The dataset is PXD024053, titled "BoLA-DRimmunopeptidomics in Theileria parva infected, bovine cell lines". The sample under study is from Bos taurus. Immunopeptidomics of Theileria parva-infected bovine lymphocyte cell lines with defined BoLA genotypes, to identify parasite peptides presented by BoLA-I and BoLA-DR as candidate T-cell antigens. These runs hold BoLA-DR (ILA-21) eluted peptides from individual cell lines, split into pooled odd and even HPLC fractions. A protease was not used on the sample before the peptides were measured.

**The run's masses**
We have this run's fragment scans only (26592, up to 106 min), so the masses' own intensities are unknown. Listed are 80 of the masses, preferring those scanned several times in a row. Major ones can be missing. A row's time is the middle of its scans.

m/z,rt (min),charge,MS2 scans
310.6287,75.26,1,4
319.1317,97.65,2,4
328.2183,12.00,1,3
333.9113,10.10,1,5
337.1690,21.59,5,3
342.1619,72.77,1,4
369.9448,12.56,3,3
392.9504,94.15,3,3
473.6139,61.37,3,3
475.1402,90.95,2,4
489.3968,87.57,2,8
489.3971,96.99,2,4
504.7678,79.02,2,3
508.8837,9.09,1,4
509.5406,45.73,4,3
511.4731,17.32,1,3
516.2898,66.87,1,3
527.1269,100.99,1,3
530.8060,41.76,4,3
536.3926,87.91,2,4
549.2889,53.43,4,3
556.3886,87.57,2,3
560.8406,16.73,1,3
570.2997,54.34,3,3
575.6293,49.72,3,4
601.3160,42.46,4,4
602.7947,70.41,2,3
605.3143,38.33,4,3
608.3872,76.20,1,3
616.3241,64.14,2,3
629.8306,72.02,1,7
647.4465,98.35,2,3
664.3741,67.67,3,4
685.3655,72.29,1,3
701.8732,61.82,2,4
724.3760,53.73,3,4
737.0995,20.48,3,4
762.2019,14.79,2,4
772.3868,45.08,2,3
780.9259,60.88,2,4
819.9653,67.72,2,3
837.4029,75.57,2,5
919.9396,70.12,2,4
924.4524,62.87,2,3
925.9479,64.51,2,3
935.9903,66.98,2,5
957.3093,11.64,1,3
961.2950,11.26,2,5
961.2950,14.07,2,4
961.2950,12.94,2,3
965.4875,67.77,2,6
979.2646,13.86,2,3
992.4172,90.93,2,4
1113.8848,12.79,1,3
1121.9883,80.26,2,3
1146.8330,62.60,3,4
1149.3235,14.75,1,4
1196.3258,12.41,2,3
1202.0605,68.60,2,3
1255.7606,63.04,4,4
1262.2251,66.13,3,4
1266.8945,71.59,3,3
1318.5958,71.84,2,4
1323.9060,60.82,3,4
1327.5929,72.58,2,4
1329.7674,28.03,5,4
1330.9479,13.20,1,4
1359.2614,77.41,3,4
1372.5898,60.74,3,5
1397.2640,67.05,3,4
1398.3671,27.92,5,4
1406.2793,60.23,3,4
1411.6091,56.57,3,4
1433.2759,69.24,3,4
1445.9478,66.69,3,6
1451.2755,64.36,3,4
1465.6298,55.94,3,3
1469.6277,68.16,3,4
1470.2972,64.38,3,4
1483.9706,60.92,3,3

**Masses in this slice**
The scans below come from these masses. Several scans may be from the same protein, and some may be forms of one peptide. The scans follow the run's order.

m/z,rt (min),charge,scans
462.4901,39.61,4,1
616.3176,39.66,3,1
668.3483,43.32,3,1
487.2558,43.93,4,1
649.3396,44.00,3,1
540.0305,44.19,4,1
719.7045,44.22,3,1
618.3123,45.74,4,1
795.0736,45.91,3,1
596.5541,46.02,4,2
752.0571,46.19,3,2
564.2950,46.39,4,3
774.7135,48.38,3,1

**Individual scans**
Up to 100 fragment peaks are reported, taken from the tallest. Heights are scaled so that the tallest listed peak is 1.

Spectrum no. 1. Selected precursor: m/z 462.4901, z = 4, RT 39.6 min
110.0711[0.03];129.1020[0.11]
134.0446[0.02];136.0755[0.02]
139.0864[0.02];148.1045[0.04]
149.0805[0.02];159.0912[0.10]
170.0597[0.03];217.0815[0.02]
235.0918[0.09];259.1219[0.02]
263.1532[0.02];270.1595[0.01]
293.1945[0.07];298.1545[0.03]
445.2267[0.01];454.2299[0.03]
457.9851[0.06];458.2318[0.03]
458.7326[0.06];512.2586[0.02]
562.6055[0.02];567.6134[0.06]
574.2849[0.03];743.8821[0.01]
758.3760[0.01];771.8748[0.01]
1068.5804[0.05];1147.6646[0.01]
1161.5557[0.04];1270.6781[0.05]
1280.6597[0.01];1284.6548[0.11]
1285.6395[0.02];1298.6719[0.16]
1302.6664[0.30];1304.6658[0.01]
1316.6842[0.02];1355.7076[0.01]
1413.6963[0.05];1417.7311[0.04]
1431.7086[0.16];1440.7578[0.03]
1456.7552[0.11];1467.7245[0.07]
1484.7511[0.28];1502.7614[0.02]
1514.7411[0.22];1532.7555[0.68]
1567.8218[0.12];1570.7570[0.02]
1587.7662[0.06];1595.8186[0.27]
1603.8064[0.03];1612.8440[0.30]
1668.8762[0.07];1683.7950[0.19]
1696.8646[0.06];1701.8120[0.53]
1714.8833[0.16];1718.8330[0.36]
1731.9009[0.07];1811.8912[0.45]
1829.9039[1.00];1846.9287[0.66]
Assignment: KWTEYRVWVRAHTD, probability 90%
From: Receptor-type tyrosine-protein phosphatase F (PTPRF, A7MBJ4)
Explained peaks: y1 = 134.0446, y2 = 235.0918, y10 = 1302.6664, y11 = 1431.7086, y12 = 1532.7555, y13 = 1718.8330, b12 = 1612.8440, y2-H2O = 217.0815, y10-H2O = 1284.6548, y10-NH3 = 1285.6395, y11-H2O = 1413.6963, y12-H2O = 1514.7411, y13-NH3 = 1701.8120, b2-NH3 = 298.1545, b12-NH3 = 1595.8186, b13-NH3 = 1696.8646, precursor-H2O⁴⁺ = 457.9851, precursor-NH3⁴⁺ = 458.2318, precursor = 1846.9287, immonium H = 110.0711, immonium Y = 136.0755, immonium W = 159.0912

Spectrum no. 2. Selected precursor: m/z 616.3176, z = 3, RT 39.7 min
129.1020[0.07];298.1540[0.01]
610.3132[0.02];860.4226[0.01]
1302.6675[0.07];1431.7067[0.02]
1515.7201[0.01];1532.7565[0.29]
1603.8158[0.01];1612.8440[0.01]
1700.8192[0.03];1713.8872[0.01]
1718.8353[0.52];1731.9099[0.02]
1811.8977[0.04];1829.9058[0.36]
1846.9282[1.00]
Same neutral mass as scan 1, in a different charge state and at about the same time. The peaks in common include that scan's b12, y10, y11, y12 and y13.
Assignment: KWTEYRVWVRAHTD, probability 90%
From: Receptor-type tyrosine-protein phosphatase F (PTPRF, A7MBJ4)
Explained peaks: y10 = 1302.6675, y11 = 1431.7067, y12 = 1532.7565, y13 = 1718.8353, b12 = 1612.8440, b13 = 1713.8872, y12-NH3 = 1515.7201, y13-H2O = 1700.8192, b2-NH3 = 298.1540, precursor-H2O³⁺ = 610.3132, precursor = 1846.9282

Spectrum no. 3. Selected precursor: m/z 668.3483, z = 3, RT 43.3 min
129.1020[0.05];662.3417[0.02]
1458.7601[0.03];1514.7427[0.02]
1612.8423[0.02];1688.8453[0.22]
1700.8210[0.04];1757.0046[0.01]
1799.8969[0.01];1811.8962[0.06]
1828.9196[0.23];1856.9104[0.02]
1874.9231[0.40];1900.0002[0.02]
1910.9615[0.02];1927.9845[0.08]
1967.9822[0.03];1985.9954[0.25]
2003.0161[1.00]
Against scan 1, this peptide measures about 156.09 Da heavier. The peaks in common include scan 1's b12. Shifted by that mass: scan 1's y10 to 1458.7601 (y12 here), y12 to 1688.8453 (y14 here), y13 to 1874.9231 (y15 here).
Assignment: KWTEYRVWVRAHTDVG, probability 90%
From: Receptor-type tyrosine-protein phosphatase F (PTPRF, A7MBJ4)
Explained peaks: y12 = 1458.7601, y14 = 1688.8453, y15 = 1874.9231, b12 = 1612.8423, b14 = 1828.9196, b15 = 1927.9845, y15-H2O = 1856.9104, b14-NH3 = 1811.8962, b15-NH3 = 1910.9615, a15 = 1900.0002, precursor-H2O³⁺ = 662.3417, precursor = 2003.0161

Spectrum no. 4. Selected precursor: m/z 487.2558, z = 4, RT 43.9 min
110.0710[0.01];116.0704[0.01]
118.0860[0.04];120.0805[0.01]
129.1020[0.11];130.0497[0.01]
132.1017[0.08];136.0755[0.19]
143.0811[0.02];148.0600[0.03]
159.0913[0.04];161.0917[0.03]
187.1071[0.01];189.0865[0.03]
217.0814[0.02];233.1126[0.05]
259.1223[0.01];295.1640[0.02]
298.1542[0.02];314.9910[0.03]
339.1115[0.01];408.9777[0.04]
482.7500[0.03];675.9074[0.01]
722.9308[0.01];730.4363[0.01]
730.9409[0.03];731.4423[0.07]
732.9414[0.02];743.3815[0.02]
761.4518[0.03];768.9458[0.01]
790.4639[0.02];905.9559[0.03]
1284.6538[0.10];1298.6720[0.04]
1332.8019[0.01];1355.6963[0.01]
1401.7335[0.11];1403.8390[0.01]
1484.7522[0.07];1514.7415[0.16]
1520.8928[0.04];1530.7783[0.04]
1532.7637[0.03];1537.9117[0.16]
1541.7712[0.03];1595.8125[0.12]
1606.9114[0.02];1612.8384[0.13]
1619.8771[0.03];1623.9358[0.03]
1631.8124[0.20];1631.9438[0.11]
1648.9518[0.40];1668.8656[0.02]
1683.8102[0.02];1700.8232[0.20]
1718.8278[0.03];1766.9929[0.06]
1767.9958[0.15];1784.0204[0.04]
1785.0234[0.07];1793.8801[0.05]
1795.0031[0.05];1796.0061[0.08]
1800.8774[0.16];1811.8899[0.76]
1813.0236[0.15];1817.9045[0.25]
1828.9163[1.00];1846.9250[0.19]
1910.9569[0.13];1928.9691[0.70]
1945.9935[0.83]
Compared with scan 3, the neutral mass is about 57.03 Da lighter. Shared peaks include scan 3's b12 and b14. Shifted by that mass: that scan's y12 to 1401.7335 (y11 here), y14 to 1631.8124 (y13 here), y15 to 1817.9045 (y14 here).
Assignment: KWTEYRVWVRAHTDV, probability 95%
From: Receptor-type tyrosine-protein phosphatase F (PTPRF, A7MBJ4)
Explained peaks: y1 = 118.0860, y2 = 233.1126, y11 = 1401.7335, y12 = 1530.7783, y13 = 1631.8124, y14 = 1817.9045, b12 = 1612.8384, b14 = 1828.9163, y14-NH3 = 1800.8774, b2-NH3 = 298.1542, b12-NH3 = 1595.8125, b14-NH3 = 1811.8899, b14-H2O²⁺ = 905.9559, precursor-H2O⁴⁺ = 482.7500, precursor = 1945.9935, immonium H = 110.0710, immonium Y = 136.0755, immonium W = 159.0913

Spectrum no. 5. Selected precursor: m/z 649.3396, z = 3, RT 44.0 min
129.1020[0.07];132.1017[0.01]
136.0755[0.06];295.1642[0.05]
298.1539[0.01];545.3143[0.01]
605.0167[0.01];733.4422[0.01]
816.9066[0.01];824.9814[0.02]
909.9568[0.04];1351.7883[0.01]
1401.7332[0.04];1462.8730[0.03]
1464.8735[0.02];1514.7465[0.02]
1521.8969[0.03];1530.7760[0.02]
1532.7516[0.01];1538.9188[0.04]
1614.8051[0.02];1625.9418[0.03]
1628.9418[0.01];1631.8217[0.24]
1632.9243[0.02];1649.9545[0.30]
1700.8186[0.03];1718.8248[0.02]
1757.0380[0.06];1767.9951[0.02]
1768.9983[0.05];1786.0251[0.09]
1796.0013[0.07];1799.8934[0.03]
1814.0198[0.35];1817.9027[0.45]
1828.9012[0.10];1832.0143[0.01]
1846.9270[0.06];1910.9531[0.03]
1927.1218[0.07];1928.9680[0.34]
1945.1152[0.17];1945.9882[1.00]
The same neutral mass as scan 4, at another charge and at about the same time. The peaks in common include scan 4's b14, y11, y12, y13 and y14.
Assignment: KWTEYRVWVRAHTDV, probability 90%
From: Receptor-type tyrosine-protein phosphatase F (PTPRF, A7MBJ4)
Explained peaks: y11 = 1401.7332, y12 = 1530.7760, y13 = 1631.8217, y14 = 1817.9027, b14 = 1828.9012, y13-NH3 = 1614.8051, y14-H2O = 1799.8934, b2-NH3 = 298.1539, precursor = 1945.9882, immonium Y = 136.0755

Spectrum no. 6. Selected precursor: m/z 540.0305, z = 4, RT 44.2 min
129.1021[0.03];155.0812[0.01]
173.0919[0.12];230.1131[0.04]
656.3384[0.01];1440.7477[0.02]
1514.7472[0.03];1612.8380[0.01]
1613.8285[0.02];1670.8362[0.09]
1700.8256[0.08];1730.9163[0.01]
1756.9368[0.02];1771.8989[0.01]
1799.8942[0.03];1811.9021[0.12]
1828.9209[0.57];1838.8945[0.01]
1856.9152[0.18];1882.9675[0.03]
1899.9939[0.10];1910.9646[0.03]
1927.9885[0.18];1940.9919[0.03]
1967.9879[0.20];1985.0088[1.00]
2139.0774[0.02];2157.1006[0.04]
Against scan 3, this peptide measures about 154.07 Da heavier. The peaks in common include scan 3's b12, b14 and b15.
Assignment: KWTEYRVWVRAHTDVGPG, probability 60% / anything else, probability 40%
From: Receptor-type tyrosine-protein phosphatase F (PTPRF, A7MBJ4), if the peptide is right
Explained peaks: y2 = 173.0919, y3 = 230.1131, b12 = 1612.8380, b14 = 1828.9209, b15 = 1927.9885, b16 = 1985.0088, y2-H2O = 155.0812, b14-NH3 = 1811.9021, b15-NH3 = 1910.9646, b16-NH3 = 1967.9879, a15 = 1899.9939, precursor = 2157.1006

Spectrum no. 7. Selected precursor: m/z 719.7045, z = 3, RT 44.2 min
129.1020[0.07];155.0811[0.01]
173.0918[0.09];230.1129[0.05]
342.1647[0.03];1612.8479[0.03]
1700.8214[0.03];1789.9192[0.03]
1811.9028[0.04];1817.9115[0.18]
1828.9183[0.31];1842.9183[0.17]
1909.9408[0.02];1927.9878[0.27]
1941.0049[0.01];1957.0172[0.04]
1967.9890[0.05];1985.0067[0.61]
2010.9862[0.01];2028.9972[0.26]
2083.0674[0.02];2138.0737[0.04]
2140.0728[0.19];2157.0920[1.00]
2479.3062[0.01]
Against scan 3, the neutral mass is about 154.07 Da heavier. Shared peaks include that scan's b12, b14 and b15. Moved by the same mass: that scan's y14 to 1842.9183 (y16 here), y15 to 2028.9972 (y17 here).
Assignment: KWTEYRVWVRAHTDVGPG, probability 90%
From: Receptor-type tyrosine-protein phosphatase F (PTPRF, A7MBJ4)
Explained peaks: y2 = 173.0918, y3 = 230.1129, y16 = 1842.9183, y17 = 2028.9972, b12 = 1612.8479, b14 = 1828.9183, b15 = 1927.9878, b16 = 1985.0067, y2-H2O = 155.0811, y17-H2O = 2010.9862, b14-NH3 = 1811.9028, b16-NH3 = 1967.9890, a16 = 1957.0172, precursor = 2157.0920

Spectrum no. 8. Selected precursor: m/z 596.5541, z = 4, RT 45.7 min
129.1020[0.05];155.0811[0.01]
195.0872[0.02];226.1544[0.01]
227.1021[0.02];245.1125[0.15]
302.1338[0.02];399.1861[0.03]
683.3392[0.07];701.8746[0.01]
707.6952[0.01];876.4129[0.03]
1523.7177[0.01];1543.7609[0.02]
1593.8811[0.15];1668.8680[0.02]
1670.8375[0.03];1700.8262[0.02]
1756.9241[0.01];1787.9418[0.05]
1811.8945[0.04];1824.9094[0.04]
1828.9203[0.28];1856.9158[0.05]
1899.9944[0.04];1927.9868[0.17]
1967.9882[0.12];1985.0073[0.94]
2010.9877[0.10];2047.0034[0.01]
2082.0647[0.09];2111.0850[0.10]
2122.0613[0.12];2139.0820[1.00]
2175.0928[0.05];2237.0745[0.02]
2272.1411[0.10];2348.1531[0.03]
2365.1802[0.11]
Relative to scan 7, this peptide measures about 226.10 Da heavier. Recurring here: that scan's b14, b15 and b16. Moved by the same mass: scan 7's y2 to 399.1861 (y4 here).
Assignment: KWTEYRVWVRAHTDVGPGPE, probability 90%
From: Receptor-type tyrosine-protein phosphatase F (PTPRF, A7MBJ4)
Explained peaks: y2 = 245.1125, y3 = 302.1338, y4 = 399.1861, b14 = 1828.9203, b15 = 1927.9868, b16 = 1985.0073, b17 = 2082.0647, b18 = 2139.0820, y2-H2O = 227.1021, y19-H2O = 2237.0745, b14-NH3 = 1811.8945, b18-NH3 = 2122.0613, a15 = 1899.9944, a18 = 2111.0850, int. GP = 155.0811

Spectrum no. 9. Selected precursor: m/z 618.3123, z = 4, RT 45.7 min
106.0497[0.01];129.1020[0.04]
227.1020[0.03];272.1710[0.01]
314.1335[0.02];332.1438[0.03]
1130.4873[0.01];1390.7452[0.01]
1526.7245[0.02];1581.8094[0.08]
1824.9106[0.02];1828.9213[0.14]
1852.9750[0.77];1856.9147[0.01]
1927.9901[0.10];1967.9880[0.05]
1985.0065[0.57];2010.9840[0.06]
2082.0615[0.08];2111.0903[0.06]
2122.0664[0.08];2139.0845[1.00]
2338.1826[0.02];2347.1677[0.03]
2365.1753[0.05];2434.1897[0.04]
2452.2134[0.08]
Compared with scan 8, the neutral mass is about 87.03 Da heavier. Recurring here: scan 8's b14, b15, b16, b17 and b18. Shifted by that mass: scan 8's y2 to 332.1438 (y3 here).
Assignment: KWTEYRVWVRAHTDVGPGPES, probability 90%
From: Receptor-type tyrosine-protein phosphatase F (PTPRF, A7MBJ4)
Explained peaks: y1 = 106.0497, y3 = 332.1438, b14 = 1828.9213, b15 = 1927.9901, b16 = 1985.0065, b17 = 2082.0615, b18 = 2139.0845, b20 = 2365.1753, y3-H2O = 314.1335, b16-NH3 = 1967.9880, b18-NH3 = 2122.0664, b20-H2O = 2347.1677, a18 = 2111.0903, int. PE = 227.1020

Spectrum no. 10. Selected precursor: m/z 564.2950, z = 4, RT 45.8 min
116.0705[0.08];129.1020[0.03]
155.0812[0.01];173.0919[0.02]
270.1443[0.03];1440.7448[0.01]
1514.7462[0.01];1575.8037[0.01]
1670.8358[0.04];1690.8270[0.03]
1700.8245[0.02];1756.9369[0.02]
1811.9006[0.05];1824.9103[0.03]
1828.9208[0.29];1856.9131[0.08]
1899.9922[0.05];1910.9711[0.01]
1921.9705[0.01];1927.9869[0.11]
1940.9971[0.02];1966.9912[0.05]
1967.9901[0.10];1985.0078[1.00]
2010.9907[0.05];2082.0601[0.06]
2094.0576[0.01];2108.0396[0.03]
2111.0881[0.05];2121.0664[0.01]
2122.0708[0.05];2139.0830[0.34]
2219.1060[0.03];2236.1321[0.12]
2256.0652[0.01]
Relative to scan 7, the neutral mass is about 97.06 Da heavier. The peaks in common include that scan's b14, b15 and b16. Shifted by that mass: that scan's y2 to 270.1443 (y3 here).
Assignment: KWTEYRVWVRAHTDVGPGP, probability 90%
From: Receptor-type tyrosine-protein phosphatase F (PTPRF, A7MBJ4)
Explained peaks: y1 = 116.0705, y2 = 173.0919, y3 = 270.1443, b14 = 1828.9208, b15 = 1927.9869, b16 = 1985.0078, b17 = 2082.0601, b18 = 2139.0830, y2-H2O = 155.0812, y17-H2O = 1921.9705, y18-H2O = 2108.0396, b14-NH3 = 1811.9006, b15-NH3 = 1910.9711, b16-H2O = 1966.9912, b16-NH3 = 1967.9901, b18-H2O = 2121.0664, b18-NH3 = 2122.0708, a15 = 1899.9922, a18 = 2111.0881

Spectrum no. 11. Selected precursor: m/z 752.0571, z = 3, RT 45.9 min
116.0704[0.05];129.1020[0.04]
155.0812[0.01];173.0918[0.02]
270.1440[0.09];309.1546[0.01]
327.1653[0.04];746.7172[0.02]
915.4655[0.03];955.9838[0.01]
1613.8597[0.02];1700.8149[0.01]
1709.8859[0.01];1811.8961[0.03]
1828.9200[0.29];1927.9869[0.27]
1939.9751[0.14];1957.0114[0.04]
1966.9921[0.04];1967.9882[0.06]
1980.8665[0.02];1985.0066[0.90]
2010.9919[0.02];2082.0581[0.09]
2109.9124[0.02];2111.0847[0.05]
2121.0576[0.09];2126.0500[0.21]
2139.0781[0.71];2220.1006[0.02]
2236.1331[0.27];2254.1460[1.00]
Same neutral mass as scan 10, in a different charge state and at about the same time. The peaks in common include that scan's b14, b15, b16, b17, b18, y1, y2 and y3.
Assignment: KWTEYRVWVRAHTDVGPGP, probability 90%
From: Receptor-type tyrosine-protein phosphatase F (PTPRF, A7MBJ4)
Explained peaks: y1 = 116.0704, y2 = 173.0918, y3 = 270.1440, y4 = 327.1653, y15 = 1709.8859, y17 = 1939.9751, y18 = 2126.0500, b14 = 1828.9200, b15 = 1927.9869, b16 = 1985.0066, b17 = 2082.0581, b18 = 2139.0781, y2-H2O = 155.0812, y4-H2O = 309.1546, b14-NH3 = 1811.8961, b15-NH3²⁺ = 955.9838, b16-H2O = 1966.9921, b16-NH3 = 1967.9882, b18-H2O = 2121.0576, a16 = 1957.0114, a18 = 2111.0847, precursor = 2254.1460

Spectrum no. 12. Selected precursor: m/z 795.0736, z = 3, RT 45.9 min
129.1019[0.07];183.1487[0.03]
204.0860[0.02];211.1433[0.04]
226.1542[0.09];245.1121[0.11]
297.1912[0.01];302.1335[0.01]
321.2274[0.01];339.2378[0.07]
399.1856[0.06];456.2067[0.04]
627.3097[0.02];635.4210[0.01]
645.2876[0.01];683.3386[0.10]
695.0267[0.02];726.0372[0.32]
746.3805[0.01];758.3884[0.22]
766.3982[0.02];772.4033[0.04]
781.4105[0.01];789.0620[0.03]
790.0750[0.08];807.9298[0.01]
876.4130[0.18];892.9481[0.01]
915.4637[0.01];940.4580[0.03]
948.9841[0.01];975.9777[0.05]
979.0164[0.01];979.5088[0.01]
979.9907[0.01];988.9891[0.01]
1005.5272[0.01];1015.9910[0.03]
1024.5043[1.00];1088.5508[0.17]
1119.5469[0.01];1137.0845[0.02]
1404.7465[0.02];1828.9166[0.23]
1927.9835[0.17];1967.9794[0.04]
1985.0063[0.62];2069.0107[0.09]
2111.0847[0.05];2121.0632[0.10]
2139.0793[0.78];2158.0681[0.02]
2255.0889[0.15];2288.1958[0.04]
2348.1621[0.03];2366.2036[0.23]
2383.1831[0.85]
The same neutral mass as scan 8, at another charge and at about the same time. Recurring here: scan 8's b14, b15, b16, b18, y2, y3 and y4.
Assignment: KWTEYRVWVRAHTDVGPGPE, probability 90%
From: Receptor-type tyrosine-protein phosphatase F (PTPRF, A7MBJ4)
Explained peaks: y2 = 245.1121, y3 = 302.1335, y4 = 399.1856, y5 = 456.2067, y17 = 1967.9794, y18 = 2069.0107, y19 = 2255.0889, b10 = 1404.7465, b14 = 1828.9166, b15 = 1927.9835, b16 = 1985.0063, b18 = 2139.0793, y17-NH3²⁺ = 975.9777, b18-H2O = 2121.0632, a18 = 2111.0847, precursor-H2O³⁺ = 789.0620, precursor = 2383.1831

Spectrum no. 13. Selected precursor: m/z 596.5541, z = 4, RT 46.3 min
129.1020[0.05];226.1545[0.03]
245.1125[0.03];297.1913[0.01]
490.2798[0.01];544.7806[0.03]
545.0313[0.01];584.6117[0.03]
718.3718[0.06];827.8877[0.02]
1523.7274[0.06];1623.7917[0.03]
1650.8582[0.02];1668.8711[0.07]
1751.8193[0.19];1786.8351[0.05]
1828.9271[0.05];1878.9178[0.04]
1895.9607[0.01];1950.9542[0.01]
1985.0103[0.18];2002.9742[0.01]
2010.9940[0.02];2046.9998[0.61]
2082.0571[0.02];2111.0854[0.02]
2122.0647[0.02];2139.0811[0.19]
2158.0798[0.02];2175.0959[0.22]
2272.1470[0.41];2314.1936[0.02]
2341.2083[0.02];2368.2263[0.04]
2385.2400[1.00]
Same precursor as scan 8. Shared peaks include that scan's b14, b16, b17, b18 and y2.
Assignment: KWTEYRVWVRAHTDVGPGPE, probability 60% / anything else, probability 40%
From: Receptor-type tyrosine-protein phosphatase F (PTPRF, A7MBJ4), if the peptide is right
Explained peaks: y2 = 245.1125, b14 = 1828.9271, b16 = 1985.0103, b17 = 2082.0571, b18 = 2139.0811, y17-NH3 = 1950.9542, b18-NH3 = 2122.0647, a18 = 2111.0854
Probable co-eluting peptide: LPKPAKPMSQMRMATPMLMRA, charge 4, m/z 597.32; its peaks: y4 = 490.2798, y6 = 718.3718, y13 = 1523.7274, b15 = 1668.8711, y15 = 1751.8193

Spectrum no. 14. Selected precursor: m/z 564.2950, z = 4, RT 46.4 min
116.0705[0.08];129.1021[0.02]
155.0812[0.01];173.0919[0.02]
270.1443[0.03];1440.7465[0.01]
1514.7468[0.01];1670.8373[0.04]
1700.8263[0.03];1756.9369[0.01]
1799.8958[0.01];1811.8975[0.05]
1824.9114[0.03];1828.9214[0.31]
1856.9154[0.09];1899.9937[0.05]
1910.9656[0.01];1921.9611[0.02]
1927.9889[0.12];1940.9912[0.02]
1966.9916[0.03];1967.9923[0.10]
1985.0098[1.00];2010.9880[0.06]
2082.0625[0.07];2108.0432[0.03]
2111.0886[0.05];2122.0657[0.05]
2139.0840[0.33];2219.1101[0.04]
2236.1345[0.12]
Same precursor as scan 10. The peaks in common include scan 10's b14, b15, b16, b17, b18, y1, y2 and y3.
Assignment: KWTEYRVWVRAHTDVGPGP, probability 90%
From: Receptor-type tyrosine-protein phosphatase F (PTPRF, A7MBJ4)
Explained peaks: y1 = 116.0705, y2 = 173.0919, y3 = 270.1443, b14 = 1828.9214, b15 = 1927.9889, b16 = 1985.0098, b17 = 2082.0625, b18 = 2139.0840, y2-H2O = 155.0812, y17-H2O = 1921.9611, y18-H2O = 2108.0432, b14-NH3 = 1811.8975, b15-NH3 = 1910.9656, b16-H2O = 1966.9916, b16-NH3 = 1967.9923, b18-NH3 = 2122.0657, a15 = 1899.9937, a18 = 2111.0886

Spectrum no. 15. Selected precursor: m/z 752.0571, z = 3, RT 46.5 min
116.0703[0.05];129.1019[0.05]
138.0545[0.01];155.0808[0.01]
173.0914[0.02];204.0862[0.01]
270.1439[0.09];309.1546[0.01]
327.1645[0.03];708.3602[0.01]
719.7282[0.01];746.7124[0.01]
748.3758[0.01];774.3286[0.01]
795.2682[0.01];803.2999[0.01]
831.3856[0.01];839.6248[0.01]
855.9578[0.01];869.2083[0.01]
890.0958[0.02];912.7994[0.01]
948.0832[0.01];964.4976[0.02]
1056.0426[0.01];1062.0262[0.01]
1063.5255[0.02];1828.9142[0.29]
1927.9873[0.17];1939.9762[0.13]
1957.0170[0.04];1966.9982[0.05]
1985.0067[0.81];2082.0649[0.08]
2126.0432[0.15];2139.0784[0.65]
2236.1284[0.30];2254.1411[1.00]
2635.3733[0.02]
The same precursor as scan 11. The peaks in common include that scan's b17, b18, y1, y2, y3, y4, y17 and y18.
Assignment: KWTEYRVWVRAHTDVGPGP, probability 90%
From: Receptor-type tyrosine-protein phosphatase F (PTPRF, A7MBJ4)
Explained peaks: y1 = 116.0703, y2 = 173.0914, y3 = 270.1439, y4 = 327.1645, y17 = 1939.9762, y18 = 2126.0432, y18²⁺ = 1063.5255, b14 = 1828.9142, b15 = 1927.9873, b15²⁺ = 964.4976, b16 = 1985.0067, b17 = 2082.0649, b18 = 2139.0784, y2-H2O = 155.0808, y4-H2O = 309.1546, b16-H2O = 1966.9982, a16 = 1957.0170, precursor = 2254.1411

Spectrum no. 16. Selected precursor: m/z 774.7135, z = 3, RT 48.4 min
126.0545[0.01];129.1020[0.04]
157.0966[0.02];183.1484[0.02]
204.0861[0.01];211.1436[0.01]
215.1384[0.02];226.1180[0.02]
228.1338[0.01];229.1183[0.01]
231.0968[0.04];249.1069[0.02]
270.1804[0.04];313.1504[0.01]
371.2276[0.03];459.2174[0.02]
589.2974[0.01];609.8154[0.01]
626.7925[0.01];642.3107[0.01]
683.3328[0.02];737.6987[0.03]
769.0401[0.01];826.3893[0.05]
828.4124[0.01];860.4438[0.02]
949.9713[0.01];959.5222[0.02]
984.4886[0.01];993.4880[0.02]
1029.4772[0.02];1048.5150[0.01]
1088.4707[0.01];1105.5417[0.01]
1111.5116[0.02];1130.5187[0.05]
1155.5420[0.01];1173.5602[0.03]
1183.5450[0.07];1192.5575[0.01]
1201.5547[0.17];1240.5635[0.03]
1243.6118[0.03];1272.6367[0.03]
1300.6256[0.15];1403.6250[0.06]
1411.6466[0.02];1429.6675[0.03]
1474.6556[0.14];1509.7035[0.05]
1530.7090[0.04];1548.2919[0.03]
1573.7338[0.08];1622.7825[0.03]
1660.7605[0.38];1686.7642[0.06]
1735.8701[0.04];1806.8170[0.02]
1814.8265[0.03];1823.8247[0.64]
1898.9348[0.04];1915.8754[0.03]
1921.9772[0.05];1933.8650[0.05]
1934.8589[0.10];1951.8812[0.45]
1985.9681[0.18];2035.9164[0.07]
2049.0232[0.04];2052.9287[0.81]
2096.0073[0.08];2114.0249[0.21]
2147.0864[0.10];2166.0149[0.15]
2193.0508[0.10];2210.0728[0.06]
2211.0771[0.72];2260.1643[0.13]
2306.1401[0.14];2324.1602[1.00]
Assignment: GVITQYSVAYEAVDGEDRGRH, probability 99%
From: Receptor-type tyrosine-protein phosphatase F (PTPRF, A7MBJ4)
Explained peaks: y7 = 826.3893, y10 = 1111.5116, y11 = 1240.5635, y12 = 1403.6250, y13 = 1474.6556, y14 = 1573.7338, y15 = 1660.7605, y16 = 1823.8247, y17 = 1951.8812, y18 = 2052.9287, y19 = 2166.0149, b2 = 157.0966, b3 = 270.1804, b4 = 371.2276, y17-H2O = 1933.8650, y17-NH3 = 1934.8589, y18-NH3 = 2035.9164, a2 = 129.1020, int. IT = 215.1384
Probable co-eluting peptide: LPQSYLIHEHM[+15.9949]VITDRIEN, charge 3, m/z 775.40; its peaks: b2 = 211.1436, b5 = 589.2974, y7 = 860.4438, y10 = 1243.6118, y12 = 1509.7035, y13 = 1622.7825, y14 = 1735.8701, y15 = 1898.9348, y16 = 1985.9681, y17 = 2114.0249, y18 = 2211.0771

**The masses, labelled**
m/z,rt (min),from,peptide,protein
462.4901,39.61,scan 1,KWTEYRVWVRAHTD,PTPRF
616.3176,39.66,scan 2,KWTEYRVWVRAHTD,PTPRF
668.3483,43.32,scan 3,KWTEYRVWVRAHTDVG,PTPRF
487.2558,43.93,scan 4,KWTEYRVWVRAHTDV,PTPRF
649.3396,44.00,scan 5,KWTEYRVWVRAHTDV,PTPRF
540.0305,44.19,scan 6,KWTEYRVWVRAHTDVGPG (uncertain),"PTPRF, if the peptide is right"
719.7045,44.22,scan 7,KWTEYRVWVRAHTDVGPG,PTPRF
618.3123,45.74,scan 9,KWTEYRVWVRAHTDVGPGPES,PTPRF
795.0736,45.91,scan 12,KWTEYRVWVRAHTDVGPGPE,PTPRF
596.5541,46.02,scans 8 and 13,KWTEYRVWVRAHTDVGPGPE,PTPRF
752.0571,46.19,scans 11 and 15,KWTEYRVWVRAHTDVGPGP,PTPRF
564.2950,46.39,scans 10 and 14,KWTEYRVWVRAHTDVGPGP,PTPRF
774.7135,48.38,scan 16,GVITQYSVAYEAVDGEDRGRH,PTPRF

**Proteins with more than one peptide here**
- Scans 1, 2, 3, 4, 5, 7, 8, 9, 10, 11, 12, 14, 15 and 16: 8 peptides of Receptor-type tyrosine-protein phosphatase F (PTPRF, A7MBJ4). These scans cover residues 637-657 and 676-696 of its 1898 residues. Scans 6 and 13 may belong here too.